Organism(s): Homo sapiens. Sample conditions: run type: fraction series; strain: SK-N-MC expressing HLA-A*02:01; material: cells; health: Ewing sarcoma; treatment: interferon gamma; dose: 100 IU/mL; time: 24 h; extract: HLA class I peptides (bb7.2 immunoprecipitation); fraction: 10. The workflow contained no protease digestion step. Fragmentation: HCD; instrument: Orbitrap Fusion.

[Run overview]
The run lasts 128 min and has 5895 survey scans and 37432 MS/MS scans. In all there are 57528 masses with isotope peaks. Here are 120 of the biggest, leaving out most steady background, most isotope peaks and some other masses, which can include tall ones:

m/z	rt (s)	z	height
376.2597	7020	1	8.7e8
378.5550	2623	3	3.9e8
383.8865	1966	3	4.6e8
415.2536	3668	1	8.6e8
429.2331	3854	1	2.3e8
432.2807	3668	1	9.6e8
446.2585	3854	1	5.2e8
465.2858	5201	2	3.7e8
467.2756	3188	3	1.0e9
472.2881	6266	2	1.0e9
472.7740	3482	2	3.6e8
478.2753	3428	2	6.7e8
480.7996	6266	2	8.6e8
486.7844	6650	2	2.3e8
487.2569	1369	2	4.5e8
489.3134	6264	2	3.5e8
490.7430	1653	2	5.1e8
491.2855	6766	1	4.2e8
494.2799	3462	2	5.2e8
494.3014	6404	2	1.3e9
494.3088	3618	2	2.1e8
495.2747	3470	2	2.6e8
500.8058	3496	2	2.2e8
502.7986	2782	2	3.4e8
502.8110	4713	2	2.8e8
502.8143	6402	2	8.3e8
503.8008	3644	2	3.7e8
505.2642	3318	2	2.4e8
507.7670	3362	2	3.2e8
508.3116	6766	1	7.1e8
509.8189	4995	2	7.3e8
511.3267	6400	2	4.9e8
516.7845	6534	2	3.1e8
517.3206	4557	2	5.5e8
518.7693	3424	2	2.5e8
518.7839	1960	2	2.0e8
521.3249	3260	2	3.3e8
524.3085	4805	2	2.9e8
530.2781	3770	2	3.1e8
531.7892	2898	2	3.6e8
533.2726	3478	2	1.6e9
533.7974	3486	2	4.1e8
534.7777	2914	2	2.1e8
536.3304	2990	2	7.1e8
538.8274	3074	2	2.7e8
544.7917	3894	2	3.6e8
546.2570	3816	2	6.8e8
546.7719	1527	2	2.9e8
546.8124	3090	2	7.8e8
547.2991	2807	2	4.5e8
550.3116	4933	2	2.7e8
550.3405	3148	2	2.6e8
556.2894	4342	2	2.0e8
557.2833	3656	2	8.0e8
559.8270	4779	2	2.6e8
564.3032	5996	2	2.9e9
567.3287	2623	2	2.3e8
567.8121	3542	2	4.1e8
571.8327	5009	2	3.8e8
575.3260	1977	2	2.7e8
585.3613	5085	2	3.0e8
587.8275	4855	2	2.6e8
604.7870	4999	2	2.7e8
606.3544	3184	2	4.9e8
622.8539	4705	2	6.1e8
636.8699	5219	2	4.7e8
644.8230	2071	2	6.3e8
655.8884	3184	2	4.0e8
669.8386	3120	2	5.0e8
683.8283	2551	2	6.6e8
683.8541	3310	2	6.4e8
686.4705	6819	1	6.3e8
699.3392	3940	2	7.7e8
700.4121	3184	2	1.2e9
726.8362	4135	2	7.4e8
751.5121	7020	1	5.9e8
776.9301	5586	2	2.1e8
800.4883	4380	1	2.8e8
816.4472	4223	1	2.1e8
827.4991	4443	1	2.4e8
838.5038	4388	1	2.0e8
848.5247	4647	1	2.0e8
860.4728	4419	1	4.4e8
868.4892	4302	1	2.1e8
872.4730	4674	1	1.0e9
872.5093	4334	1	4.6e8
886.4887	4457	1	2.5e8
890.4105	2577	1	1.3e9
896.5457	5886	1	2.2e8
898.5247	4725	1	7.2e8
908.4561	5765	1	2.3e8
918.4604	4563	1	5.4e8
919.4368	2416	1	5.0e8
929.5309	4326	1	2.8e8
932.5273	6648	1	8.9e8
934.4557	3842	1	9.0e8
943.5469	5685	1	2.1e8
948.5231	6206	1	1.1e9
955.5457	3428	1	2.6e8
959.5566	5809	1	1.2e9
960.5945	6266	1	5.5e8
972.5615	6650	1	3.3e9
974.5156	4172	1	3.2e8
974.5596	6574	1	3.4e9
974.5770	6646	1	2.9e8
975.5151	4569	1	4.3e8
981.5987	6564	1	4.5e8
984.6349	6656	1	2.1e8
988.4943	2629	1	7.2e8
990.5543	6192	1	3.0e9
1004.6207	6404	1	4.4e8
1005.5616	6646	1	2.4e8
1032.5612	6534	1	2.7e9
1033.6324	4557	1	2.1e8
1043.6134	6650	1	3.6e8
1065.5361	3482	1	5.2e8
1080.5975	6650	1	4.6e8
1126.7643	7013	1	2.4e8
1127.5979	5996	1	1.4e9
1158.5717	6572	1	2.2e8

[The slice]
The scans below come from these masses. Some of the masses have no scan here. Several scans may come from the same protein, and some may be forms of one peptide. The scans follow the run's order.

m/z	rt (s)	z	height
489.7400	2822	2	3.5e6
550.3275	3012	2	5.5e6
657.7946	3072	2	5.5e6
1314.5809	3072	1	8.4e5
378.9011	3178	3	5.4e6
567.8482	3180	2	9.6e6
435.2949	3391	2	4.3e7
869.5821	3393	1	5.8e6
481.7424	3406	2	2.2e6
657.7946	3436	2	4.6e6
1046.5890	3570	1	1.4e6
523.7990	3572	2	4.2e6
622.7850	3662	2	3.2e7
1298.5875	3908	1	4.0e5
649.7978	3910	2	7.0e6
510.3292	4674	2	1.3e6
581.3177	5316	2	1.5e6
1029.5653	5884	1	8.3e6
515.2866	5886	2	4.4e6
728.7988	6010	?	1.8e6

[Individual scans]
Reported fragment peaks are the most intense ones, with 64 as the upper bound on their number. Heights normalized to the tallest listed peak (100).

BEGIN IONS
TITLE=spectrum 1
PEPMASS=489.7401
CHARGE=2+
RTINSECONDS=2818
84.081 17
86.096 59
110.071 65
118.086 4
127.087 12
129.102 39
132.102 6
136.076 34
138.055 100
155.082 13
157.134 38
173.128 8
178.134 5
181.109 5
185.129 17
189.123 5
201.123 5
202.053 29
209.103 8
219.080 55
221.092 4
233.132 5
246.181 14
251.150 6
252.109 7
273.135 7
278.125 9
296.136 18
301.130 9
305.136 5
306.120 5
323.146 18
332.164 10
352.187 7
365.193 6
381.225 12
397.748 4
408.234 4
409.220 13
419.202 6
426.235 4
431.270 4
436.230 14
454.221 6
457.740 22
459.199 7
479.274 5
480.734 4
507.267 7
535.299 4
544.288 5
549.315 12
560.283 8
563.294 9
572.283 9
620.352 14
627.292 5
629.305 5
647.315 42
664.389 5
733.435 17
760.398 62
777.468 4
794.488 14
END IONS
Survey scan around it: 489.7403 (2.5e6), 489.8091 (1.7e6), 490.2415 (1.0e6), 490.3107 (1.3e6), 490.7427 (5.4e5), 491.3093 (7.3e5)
Candidate sequences: {"AM(ox)ISAHYGL": "very strong"}
Fragment matches: y1 at 132.102 | y2 at 189.123 | y3 at 352.187 | y5 at 560.283 | y6 at 647.315 | y7 at 760.398 | y8^2+ at 454.221 | b2 at 219.080 | b3 at 332.164 | b6 at 627.292 | y6-H2O at 629.305 | b2-CH4SO at 155.082 | b5-CH4SO at 426.235 | b6-CH4SO at 563.294 | parent-CH4SO^2+ at 457.740 | parent-H2O^2+ at 480.734 | internal SAH-H2O at 278.125 | internal SAH at 296.136 | internal ISAH at 409.220 | internal SAHY at 459.199 | imm. L/I at 86.096 | imm. H at 110.071 | imm. Y at 136.076
Likely also present: ALANHLIKV/2 at m/z 489.81, with y1 at 118.086 | b2 at 185.129 | y2 at 246.181 | b5 at 507.267 | b6 at 620.352 | b7 at 733.435 | y7 at 794.488

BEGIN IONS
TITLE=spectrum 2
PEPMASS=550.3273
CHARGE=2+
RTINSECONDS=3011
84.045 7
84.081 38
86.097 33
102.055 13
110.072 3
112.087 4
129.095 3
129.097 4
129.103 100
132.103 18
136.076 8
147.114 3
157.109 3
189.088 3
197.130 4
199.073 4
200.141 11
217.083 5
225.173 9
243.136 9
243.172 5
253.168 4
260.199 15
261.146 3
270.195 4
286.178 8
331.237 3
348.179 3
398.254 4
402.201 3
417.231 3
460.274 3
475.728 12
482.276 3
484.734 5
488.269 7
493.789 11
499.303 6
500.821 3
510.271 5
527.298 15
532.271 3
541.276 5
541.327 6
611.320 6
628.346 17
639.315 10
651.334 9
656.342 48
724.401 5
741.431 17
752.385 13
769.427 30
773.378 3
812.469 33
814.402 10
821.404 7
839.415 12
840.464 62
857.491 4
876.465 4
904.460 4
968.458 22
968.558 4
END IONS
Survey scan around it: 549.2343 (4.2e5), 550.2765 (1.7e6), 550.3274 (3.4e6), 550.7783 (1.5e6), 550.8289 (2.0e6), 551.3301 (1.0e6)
Candidate sequences: {"RLQEELAKL": "very strong"}
Fragment matches: y1 at 132.103 | y2 at 260.199 | y3 at 331.237 | b2 at 270.195 | b3 at 398.254 | b4 at 527.298 | b5 at 656.342 | b6 at 769.427 | b7 at 840.464 | b8 at 968.558 | y2-NH3 at 243.172 | b2-NH3 at 253.168 | b4-NH3 at 510.271 | b5-NH3 at 639.315 | a4 at 499.303 | a5 at 628.346 | a6 at 741.431 | a7 at 812.469 | parent-H2O^2+ at 541.327 | imm. E-H2O at 84.045 | imm. K-NH3 at 84.081 | imm. L/I at 86.097 | imm. E at 102.055 | imm. R-NH3 at 112.087

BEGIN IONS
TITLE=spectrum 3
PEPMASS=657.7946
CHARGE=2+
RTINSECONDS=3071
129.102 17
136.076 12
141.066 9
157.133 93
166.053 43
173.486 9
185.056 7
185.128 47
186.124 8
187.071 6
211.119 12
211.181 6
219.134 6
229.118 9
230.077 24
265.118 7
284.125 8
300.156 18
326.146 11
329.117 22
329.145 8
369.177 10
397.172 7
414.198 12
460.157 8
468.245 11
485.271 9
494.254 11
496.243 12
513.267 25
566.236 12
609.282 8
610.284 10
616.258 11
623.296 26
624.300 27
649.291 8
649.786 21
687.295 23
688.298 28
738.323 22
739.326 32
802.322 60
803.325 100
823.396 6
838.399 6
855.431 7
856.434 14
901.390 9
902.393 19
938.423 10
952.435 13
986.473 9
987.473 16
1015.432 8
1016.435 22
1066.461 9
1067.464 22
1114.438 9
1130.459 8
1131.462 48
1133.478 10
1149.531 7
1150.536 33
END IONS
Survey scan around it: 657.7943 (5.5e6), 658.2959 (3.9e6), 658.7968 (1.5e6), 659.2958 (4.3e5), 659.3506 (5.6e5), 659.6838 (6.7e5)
Candidate sequences: {"ALDNVDARMYM(ox)": "very strong"}
Fragment matches: y1 at 166.053 | y2 at 329.117 | y3 at 460.157 | y4 at 616.258 | y5 at 687.295 | y6 at 802.322 | y7 at 901.390 | y8 at 1015.432 | y9 at 1130.459 | b2 at 185.128 | b3 at 300.156 | b4 at 414.198 | b5 at 513.267 | b8 at 855.431 | b9 at 986.473 | b10 at 1149.531 | y2-CH4SO at 265.118 | y5-CH4SO at 623.296 | y6-CH4SO at 738.323 | y9-CH4SO at 1066.461 | b4-NH3 at 397.172 | b5-NH3 at 496.243 | b6-H2O at 610.284 | b8-NH3 at 838.399 | a2 at 157.133 | a5 at 485.271 | internal DNV at 329.145 | imm. Y at 136.076

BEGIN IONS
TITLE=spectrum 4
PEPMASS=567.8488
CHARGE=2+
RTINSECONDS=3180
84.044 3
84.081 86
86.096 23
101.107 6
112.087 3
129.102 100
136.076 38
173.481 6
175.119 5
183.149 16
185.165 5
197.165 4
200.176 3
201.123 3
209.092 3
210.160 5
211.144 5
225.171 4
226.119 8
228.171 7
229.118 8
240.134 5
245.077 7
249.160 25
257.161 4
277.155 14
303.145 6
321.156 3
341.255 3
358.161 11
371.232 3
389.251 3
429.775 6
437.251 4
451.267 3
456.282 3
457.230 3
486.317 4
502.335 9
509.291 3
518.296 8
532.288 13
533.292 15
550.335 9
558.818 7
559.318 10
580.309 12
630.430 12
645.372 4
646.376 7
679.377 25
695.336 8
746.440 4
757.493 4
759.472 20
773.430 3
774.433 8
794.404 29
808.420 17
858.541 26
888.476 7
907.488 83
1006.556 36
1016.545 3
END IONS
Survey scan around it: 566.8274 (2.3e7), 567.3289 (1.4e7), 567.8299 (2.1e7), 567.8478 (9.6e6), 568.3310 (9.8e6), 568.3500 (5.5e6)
Candidate sequences: {"YLVEKIIRT": "very strong"}
Fragment matches: y3 at 389.251 | y4 at 502.335 | y5 at 630.430 | y6 at 759.472 | y7 at 858.541 | y7^2+ at 429.775 | y8^2+ at 486.317 | b2 at 277.155 | b6 at 746.440 | y6-H2O^2+ at 371.232 | a2 at 249.160 | imm. E-H2O at 84.044 | imm. K-NH3 at 84.081 | imm. L/I at 86.096 | imm. K at 101.107 | imm. R-NH3 at 112.087 | imm. Y at 136.076
Likely also present: KVIDEIYRV/2 at m/z 567.83, with b2 at 228.171 | b3 at 341.255 | y3 at 437.251 | b4 at 456.282 | y4 at 550.335 | y5 at 679.377 | y6 at 794.404 | y7 at 907.488 | y8 at 1006.556

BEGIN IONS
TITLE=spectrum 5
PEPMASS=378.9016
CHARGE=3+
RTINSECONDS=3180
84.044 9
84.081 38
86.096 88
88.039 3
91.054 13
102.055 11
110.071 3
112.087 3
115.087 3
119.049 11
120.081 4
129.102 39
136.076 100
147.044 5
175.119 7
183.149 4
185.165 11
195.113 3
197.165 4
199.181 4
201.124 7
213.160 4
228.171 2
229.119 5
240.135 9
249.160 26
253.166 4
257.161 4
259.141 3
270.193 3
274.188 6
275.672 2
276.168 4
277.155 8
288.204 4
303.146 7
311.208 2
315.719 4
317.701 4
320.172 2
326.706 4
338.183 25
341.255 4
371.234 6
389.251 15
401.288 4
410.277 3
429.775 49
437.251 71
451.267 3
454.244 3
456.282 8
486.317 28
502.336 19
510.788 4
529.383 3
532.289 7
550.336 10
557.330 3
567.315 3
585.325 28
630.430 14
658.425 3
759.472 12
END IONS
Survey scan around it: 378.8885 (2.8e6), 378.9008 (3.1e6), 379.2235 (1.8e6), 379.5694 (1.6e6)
Same neutral mass as scan 4, in a different charge state and at about the same time. Recurring here: that scan's b2, y3, y4, y5, y6, y7^2+ and y8^2+.
Candidate sequences: {"YLVEKIIRT": "very strong"}
Fragment matches: y2 at 276.168 | y3 at 389.251 | y4 at 502.336 | y5 at 630.430 | y5^2+ at 315.719 | y6 at 759.472 | y7^2+ at 429.775 | y8^2+ at 486.317 | b2 at 277.155 | y1-H2O at 102.055 | a2 at 249.160 | internal LV-CO at 185.165 | internal VE-CO at 201.124 | internal LV at 213.160 | internal VE at 229.119 | internal IR at 270.193 | imm. E-H2O at 84.044 | imm. K-NH3 at 84.081 | imm. L/I at 86.096 | imm. R-NH3 at 112.087 | imm. Y at 136.076

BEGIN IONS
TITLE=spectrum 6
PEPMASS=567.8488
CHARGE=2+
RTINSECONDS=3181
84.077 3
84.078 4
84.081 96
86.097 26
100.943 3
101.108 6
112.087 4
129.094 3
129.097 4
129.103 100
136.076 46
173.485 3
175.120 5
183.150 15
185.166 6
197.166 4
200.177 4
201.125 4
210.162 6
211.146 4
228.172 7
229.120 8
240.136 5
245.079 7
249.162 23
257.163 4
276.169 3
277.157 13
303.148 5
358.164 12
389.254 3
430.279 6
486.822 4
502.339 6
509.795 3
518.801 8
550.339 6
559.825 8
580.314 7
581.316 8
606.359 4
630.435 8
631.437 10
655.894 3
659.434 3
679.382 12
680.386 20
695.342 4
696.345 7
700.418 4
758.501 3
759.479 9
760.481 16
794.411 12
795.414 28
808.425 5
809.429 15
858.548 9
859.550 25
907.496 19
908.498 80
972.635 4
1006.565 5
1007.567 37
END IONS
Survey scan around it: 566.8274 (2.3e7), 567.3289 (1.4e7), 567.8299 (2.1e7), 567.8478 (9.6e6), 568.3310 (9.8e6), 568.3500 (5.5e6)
The same precursor as scan 4 and at about the same time. Recurring here: scan 4's b2, y3, y4, y5, y6 and y7.
Candidate sequences: {"YLVEKIIRT": "very strong"}
Fragment matches: y2 at 276.169 | y3 at 389.254 | y4 at 502.339 | y5 at 630.435 | y6 at 759.479 | y7 at 858.548 | b2 at 277.157 | a2 at 249.162 | imm. K-NH3 at 84.081 | imm. L/I at 86.097 | imm. K at 101.108 | imm. R-NH3 at 112.087 | imm. Y at 136.076
Likely also present: KVIDEIYRV/2 at m/z 567.83, with b2 at 228.172 | y4 at 550.339 | y5 at 679.382 | y6 at 794.411 | y7 at 907.496 | y8 at 1006.565

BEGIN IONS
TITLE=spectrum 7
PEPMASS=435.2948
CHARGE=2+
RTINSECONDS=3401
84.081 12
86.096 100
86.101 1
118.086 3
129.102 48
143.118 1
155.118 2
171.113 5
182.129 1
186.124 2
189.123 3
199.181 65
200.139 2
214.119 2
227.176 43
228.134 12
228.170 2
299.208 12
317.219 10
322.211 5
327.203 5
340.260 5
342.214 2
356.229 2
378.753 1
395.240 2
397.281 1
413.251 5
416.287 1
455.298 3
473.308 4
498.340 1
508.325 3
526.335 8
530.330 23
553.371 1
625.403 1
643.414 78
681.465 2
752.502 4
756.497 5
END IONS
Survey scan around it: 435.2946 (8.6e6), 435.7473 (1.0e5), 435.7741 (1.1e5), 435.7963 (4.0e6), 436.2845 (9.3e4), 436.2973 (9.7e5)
Candidate sequences: {"IILGGVKAV": "very strong"}
Fragment matches: y1 at 118.086 | y2 at 189.123 | y3 at 317.219 | y4 at 416.287 | y5 at 473.308 | y6 at 530.330 | y7 at 643.414 | y7^2+ at 322.211 | y8 at 756.497 | y8^2+ at 378.753 | b2 at 227.176 | b3 at 340.260 | b4 at 397.281 | b6 at 553.371 | b7 at 681.465 | b8 at 752.502 | y2-H2O at 171.113 | y3-H2O at 299.208 | a2 at 199.181 | internal KA at 200.139 | internal GGV at 214.119 | internal LGG at 228.134 | internal VK at 228.170 | internal LGGV at 327.203 | internal GGVK at 342.214 | internal GVKA at 356.229 | imm. K-NH3 at 84.081 | imm. L/I at 86.096

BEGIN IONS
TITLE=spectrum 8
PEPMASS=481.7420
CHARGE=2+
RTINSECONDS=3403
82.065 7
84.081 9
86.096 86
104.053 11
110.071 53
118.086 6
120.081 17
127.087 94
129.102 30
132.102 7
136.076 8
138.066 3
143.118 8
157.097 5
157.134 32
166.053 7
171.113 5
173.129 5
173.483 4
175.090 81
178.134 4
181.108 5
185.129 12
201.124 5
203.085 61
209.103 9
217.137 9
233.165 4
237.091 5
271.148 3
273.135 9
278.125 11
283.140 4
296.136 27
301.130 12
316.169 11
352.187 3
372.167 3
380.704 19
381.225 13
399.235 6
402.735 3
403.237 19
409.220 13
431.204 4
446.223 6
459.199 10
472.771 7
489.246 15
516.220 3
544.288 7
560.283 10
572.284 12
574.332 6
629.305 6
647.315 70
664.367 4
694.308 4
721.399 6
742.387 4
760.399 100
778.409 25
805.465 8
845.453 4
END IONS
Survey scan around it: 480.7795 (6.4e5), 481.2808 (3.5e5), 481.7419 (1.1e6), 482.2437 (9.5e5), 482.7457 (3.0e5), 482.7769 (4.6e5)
Compared with scan 1, the neutral mass is about 16.00 Da lighter. Recurring here: scan 1's y1, y3, y5, y6 and y7. Moved by the same mass, divided by the ion's charge: that scan's b2 to 203.085, b3 to 316.169, y8^2+ to 446.223.
Candidate sequences: {"AMISAHYGL": "very strong"}
Fragment matches: y1 at 132.102 | y3 at 352.187 | y4 at 489.246 | y5 at 560.283 | y6 at 647.315 | y7 at 760.399 | y7^2+ at 380.704 | y8^2+ at 446.223 | b2 at 203.085 | b3 at 316.169 | y2-H2O at 171.113 | y6-H2O at 629.305 | y7-H2O at 742.387 | a2 at 175.090 | internal IS-CO at 173.129 | internal AH-CO at 181.108 | internal IS at 201.124 | internal AH at 209.103 | internal HY-CO at 273.135 | internal SAH-H2O at 278.125 | internal SAH at 296.136 | internal HY at 301.130 | internal AHY at 372.167 | internal ISAH at 409.220 | internal SAHY at 459.199 | imm. L/I at 86.096 | imm. M at 104.053 | imm. H at 110.071 | imm. Y at 136.076

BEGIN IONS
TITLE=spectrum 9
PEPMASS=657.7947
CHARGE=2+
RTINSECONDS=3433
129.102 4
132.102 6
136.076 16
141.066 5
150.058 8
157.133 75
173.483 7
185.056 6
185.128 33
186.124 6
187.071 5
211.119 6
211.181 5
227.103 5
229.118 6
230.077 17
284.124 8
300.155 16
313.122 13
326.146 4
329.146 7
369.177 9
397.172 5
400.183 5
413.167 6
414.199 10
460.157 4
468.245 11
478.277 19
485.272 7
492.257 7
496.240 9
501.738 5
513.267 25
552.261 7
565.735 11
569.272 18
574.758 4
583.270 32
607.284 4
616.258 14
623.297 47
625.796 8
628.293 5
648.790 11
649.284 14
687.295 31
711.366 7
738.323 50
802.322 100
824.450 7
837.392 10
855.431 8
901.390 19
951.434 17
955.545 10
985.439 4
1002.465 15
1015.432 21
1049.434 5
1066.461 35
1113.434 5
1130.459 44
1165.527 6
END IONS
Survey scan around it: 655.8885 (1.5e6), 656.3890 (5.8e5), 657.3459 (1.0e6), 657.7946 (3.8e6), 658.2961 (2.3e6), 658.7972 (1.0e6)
Same precursor as scan 3, but 6 min later. A modification may sit on another residue here, which would move the fragments between the two sites. Recurring here: that scan's b8, y3, y4, y5, y6, y7, y8 and y9.
Candidate sequences: {"ALDNVDARM(ox)YM": "very strong"}
Fragment matches: y1 at 150.058 | y2 at 313.122 | y3 at 460.157 | y4 at 616.258 | y5 at 687.295 | y6 at 802.322 | y7 at 901.390 | y8 at 1015.432 | y9 at 1130.459 | y9^2+ at 565.735 | b2 at 185.128 | b3 at 300.155 | b4 at 414.199 | b5 at 513.267 | b6 at 628.293 | b8 at 855.431 | b9 at 1002.465 | b9^2+ at 501.738 | b10 at 1165.527 | b10^2+ at 583.270 | y4-CH4SO at 552.261 | y5-CH4SO at 623.297 | y6-CH4SO at 738.323 | y7-CH4SO at 837.392 | y8-CH4SO at 951.434 | y9-CH4SO at 1066.461 | y9-NH3 at 1113.434 | b4-NH3 at 397.172 | b5-NH3 at 496.240 | b9-NH3 at 985.439 | b10-NH3^2+ at 574.758 | a2 at 157.133 | a5 at 485.272 | parent-CH4SO^2+ at 625.796 | parent-H2O^2+ at 648.790 | parent-NH3^2+ at 649.284 | internal DA at 187.071 | internal LD at 229.118 | internal DN at 230.077 | internal DNV at 329.146 | internal NVDA at 400.183 | imm. Y at 136.076

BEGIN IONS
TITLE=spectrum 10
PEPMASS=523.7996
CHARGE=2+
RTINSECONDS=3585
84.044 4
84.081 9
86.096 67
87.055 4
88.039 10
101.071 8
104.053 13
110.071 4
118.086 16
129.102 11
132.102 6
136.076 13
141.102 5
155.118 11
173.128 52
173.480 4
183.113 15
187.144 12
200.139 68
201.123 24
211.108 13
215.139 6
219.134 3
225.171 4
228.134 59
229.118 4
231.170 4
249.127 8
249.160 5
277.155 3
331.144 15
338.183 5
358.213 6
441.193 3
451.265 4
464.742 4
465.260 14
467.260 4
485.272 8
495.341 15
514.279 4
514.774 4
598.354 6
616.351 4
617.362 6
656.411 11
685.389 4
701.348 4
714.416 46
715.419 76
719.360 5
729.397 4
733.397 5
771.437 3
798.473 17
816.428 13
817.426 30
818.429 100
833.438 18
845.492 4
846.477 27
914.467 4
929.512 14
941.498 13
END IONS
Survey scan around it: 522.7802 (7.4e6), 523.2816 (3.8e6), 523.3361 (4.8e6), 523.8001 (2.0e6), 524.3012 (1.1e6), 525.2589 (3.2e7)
Candidate sequences: {"TVLDKQIMV": "very strong"}
Fragment matches: y1 at 118.086 | y2 at 249.127 | y6 at 733.397 | y7 at 846.477 | b2 at 201.123 | b6 at 685.389 | b7 at 798.473 | b8 at 929.512 | b8^2+ at 465.260 | b2-H2O at 183.113 | a2 at 173.128 | internal LDKQ at 485.272 | imm. Q-NH3 at 84.044 | imm. K-NH3 at 84.081 | imm. L/I at 86.096 | imm. D at 88.039 | imm. Q at 101.071 | imm. M at 104.053
Likely also present: NLCPTRIEV/2 at m/z 522.78, with b2 at 228.134 | b3 at 331.144 | y5 at 617.362 | y6 at 714.416 | y7 at 817.426

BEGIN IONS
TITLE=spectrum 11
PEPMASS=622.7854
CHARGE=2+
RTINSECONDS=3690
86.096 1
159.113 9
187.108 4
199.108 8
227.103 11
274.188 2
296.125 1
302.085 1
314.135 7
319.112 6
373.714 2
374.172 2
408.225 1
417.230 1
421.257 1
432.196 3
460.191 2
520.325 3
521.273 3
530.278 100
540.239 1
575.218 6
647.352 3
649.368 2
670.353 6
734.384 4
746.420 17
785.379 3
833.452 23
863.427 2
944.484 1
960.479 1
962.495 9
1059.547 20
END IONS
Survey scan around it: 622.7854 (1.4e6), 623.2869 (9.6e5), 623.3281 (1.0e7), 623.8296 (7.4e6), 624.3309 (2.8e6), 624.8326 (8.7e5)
Candidate sequences: no reliable match
Part of the spectrum fits: SVPESPEFVRV/2 at m/z 623.33, with b2 at 187.108 | y2 at 274.188 | y4 at 520.325 | y5 at 649.368 | y6 at 746.420 | y7 at 833.452 | y8 at 962.495 | y9 at 1059.547

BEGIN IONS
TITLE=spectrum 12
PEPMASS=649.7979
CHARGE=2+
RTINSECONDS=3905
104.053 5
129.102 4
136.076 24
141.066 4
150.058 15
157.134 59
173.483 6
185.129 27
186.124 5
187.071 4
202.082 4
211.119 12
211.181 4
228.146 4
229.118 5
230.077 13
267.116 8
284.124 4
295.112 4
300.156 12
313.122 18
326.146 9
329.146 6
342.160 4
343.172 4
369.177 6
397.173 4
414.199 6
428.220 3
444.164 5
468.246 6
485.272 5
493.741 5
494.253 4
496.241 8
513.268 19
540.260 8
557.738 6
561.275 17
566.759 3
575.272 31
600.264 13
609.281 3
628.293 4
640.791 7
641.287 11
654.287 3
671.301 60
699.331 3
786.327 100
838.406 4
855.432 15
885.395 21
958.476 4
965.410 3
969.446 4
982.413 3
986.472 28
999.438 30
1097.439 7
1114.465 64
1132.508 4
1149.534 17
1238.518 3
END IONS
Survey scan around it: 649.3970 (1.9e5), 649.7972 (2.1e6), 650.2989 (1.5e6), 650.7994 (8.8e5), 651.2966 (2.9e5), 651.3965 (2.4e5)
Relative to scan 3, this peptide measures about 15.99 Da lighter. The peaks in common include that scan's b2, b3, b4, b5, b8, b9 and b10. Shifted by that mass: that scan's y1 to 150.058, y2 to 313.122, y3 to 444.164, y4 to 600.264, y5 to 671.301.
Candidate sequences: {"ALDNVDARMYM": "very strong"}
Fragment matches: y1 at 150.058 | y2 at 313.122 | y3 at 444.164 | y4 at 600.264 | y5 at 671.301 | y6 at 786.327 | y7 at 885.395 | y8 at 999.438 | y9 at 1114.465 | y9^2+ at 557.738 | b2 at 185.129 | b3 at 300.156 | b4 at 414.199 | b5 at 513.268 | b6 at 628.293 | b7 at 699.331 | b8 at 855.432 | b8^2+ at 428.220 | b9 at 986.472 | b9^2+ at 493.741 | b10 at 1149.534 | b10^2+ at 575.272 | y2-H2O at 295.112 | y8-NH3 at 982.413 | y9-NH3 at 1097.439 | b4-NH3 at 397.173 | b5-NH3 at 496.241 | b8-NH3 at 838.406 | b9-NH3 at 969.446 | b10-NH3 at 1132.508 | b10-NH3^2+ at 566.759 | a2 at 157.134 | a5 at 485.272 | a9 at 958.476 | parent-H2O^2+ at 640.791 | parent-NH3^2+ at 641.287 | internal DA at 187.071 | internal DN-CO at 202.082 | internal AR at 228.146 | internal LD at 229.118 | internal DN at 230.077 | internal DNV at 329.146 | internal DAR at 343.172 | imm. M at 104.053 | imm. Y at 136.076

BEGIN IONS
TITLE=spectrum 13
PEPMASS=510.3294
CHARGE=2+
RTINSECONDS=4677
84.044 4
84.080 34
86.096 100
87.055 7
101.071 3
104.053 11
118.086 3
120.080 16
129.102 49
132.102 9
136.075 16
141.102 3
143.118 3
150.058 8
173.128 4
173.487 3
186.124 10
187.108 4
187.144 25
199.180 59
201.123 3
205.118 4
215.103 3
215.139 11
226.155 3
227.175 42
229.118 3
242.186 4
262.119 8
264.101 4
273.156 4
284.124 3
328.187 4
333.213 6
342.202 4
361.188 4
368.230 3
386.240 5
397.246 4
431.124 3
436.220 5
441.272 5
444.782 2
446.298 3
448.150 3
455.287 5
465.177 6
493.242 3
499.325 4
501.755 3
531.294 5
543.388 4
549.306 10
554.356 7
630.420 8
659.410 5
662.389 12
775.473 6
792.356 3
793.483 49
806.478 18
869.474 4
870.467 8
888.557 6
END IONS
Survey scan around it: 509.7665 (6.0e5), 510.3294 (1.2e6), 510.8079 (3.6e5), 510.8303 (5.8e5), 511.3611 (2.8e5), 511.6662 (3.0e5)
Candidate sequences: {"LIYSGKLLL": "very strong"}
Fragment matches: y1 at 132.102 | y5 at 543.388 | y6 at 630.420 | y7 at 793.483 | y7^2+ at 397.246 | b2 at 227.175 | b6 at 662.389 | b7 at 775.473 | b8 at 888.557 | b8^2+ at 444.782 | a2 at 199.180 | internal GK at 186.124 | internal KL at 242.186 | internal SGK at 273.156 | internal SGKL at 386.240 | internal YSGK at 436.220 | imm. K-NH3 at 84.080 | imm. L/I at 86.096 | imm. Y at 136.075
Likely also present: TLFNVIKSV/2 at m/z 510.81, with y1 at 118.086 | y2 at 205.118 | b2 at 215.139 | y3 at 333.213 | y4 at 446.298 | y6 at 659.410 | y7 at 806.478

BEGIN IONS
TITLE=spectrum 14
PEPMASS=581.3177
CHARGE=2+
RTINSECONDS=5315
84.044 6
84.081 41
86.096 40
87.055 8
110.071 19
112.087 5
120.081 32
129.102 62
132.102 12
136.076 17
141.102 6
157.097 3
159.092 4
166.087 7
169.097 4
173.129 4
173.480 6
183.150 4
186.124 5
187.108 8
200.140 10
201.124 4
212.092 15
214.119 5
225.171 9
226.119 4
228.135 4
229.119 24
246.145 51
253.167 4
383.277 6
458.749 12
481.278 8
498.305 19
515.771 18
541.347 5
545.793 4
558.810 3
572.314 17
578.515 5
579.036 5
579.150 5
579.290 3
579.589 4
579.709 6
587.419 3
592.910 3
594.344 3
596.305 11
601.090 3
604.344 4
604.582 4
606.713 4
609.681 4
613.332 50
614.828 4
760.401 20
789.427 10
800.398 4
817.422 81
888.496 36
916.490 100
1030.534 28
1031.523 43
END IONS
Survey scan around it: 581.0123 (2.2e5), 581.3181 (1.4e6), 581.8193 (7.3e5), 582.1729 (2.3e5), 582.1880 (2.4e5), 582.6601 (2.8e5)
Candidate sequences: {"RLLDDFGVNI": "very strong"}
Fragment matches: y1 at 132.102 | y2 at 246.145 | b3 at 383.277 | b4 at 498.305 | b5 at 613.332 | b6 at 760.401 | b7 at 817.422 | b8 at 916.490 | b8^2+ at 458.749 | b9 at 1030.534 | b9^2+ at 515.771 | y2-H2O at 228.135 | y2-NH3 at 229.119 | b2-NH3 at 253.167 | b4-NH3 at 481.278 | b5-NH3 at 596.305 | b7-NH3 at 800.398 | a7 at 789.427 | a8 at 888.496 | parent-H2O^2+ at 572.314 | internal GV-CO at 129.102 | internal GV at 157.097 | internal VN-CO at 186.124 | internal VN at 214.119 | imm. L/I at 86.096 | imm. N at 87.055 | imm. R-NH3 at 112.087 | imm. F at 120.081

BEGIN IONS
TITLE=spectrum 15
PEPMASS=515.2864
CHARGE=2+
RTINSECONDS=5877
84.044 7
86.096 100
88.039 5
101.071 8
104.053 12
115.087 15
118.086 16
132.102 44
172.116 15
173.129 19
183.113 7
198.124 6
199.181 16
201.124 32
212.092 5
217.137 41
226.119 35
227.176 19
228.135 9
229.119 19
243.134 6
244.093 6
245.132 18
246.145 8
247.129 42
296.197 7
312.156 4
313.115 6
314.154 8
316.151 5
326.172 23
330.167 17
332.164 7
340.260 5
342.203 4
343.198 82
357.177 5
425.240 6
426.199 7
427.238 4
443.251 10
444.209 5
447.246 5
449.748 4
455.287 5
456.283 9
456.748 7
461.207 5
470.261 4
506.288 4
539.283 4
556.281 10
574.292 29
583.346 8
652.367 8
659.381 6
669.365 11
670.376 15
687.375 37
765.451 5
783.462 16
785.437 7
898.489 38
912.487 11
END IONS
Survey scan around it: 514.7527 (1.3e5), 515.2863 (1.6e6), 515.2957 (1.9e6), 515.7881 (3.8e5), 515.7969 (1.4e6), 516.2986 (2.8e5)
Candidate sequences: {"MISLEIPQV": "very strong"}
Fragment matches: y1 at 118.086 | y2 at 246.145 | y3 at 343.198 | y4 at 456.283 | y7 at 785.437 | b2 at 245.132 | b3 at 332.164 | b5 at 574.292 | b6 at 687.375 | b8 at 912.487 | y2-H2O at 228.135 | y2-NH3 at 229.119 | y3-NH3 at 326.172 | b3-H2O at 314.154 | b4-H2O at 427.238 | b5-H2O at 556.281 | b6-H2O at 669.365 | a2 at 217.137 | a6 at 659.381 | internal IS-CO at 173.129 | internal IS-H2O at 183.113 | internal PQ-CO at 198.124 | internal IS at 201.124 | internal PQ at 226.119 | internal LE at 243.134 | internal SLE-H2O at 312.156 | internal SLE at 330.167 | internal ISLE at 443.251 | imm. E-H2O at 84.044 | imm. L/I at 86.096 | imm. Q at 101.071 | imm. M at 104.053
Likely also present: ILLDQSLDL/2 at m/z 515.30, with y1 at 132.102 | b2 at 227.176 | y2 at 247.129 | b3 at 340.260 | y4 at 447.246 | b4 at 455.287 | b5 at 583.346 | b6 at 670.376 | b7 at 783.462 | b8 at 898.489

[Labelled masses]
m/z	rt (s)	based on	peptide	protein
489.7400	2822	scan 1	AM(ox)ISAHYGL	GBF1
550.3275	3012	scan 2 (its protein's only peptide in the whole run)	RLQEELAKL	GRIPAP1 (rests on one peptide)
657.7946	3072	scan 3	ALDNVDARMYM(ox)	UBA1
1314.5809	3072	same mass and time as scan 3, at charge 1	ALDNVDARMYM(ox)	UBA1
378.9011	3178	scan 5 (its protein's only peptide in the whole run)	YLVEKIIRT	PRPF38A (rests on one peptide)
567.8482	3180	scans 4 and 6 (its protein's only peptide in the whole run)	YLVEKIIRT	PRPF38A (rests on one peptide)
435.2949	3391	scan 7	IILGGVKAV	UBA1
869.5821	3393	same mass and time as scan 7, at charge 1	IILGGVKAV	UBA1
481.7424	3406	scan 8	AMISAHYGL	GBF1
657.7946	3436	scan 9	ALDNVDARM(ox)YM	UBA1
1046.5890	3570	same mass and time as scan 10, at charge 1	TVLDKQIMV	KLHL15
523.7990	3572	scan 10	TVLDKQIMV	KLHL15
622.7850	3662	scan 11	unassigned	-
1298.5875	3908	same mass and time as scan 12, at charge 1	ALDNVDARMYM	UBA1
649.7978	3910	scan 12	ALDNVDARMYM	UBA1
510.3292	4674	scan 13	LIYSGKLLL	HERPUD1
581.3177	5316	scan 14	RLLDDFGVNI	KLHL15
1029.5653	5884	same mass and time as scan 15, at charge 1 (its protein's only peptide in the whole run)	MISLEIPQV	GPN3 (rests on one peptide)
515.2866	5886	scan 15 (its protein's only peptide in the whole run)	MISLEIPQV	GPN3 (rests on one peptide)
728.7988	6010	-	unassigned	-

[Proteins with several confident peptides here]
- Scans 3, 7, 9 and 12: 2 peptides of Ubiquitin-like modifier-activating enzyme 1 (UBA1, P22314). These scans cover residues 91-99 and 574-584 of its 1058 residues.
- Scans 10 and 14: 2 peptides of Kelch-like protein 15 (KLHL15, Q96M94). These scans cover residues 138-147 and 538-546 of its 604 residues.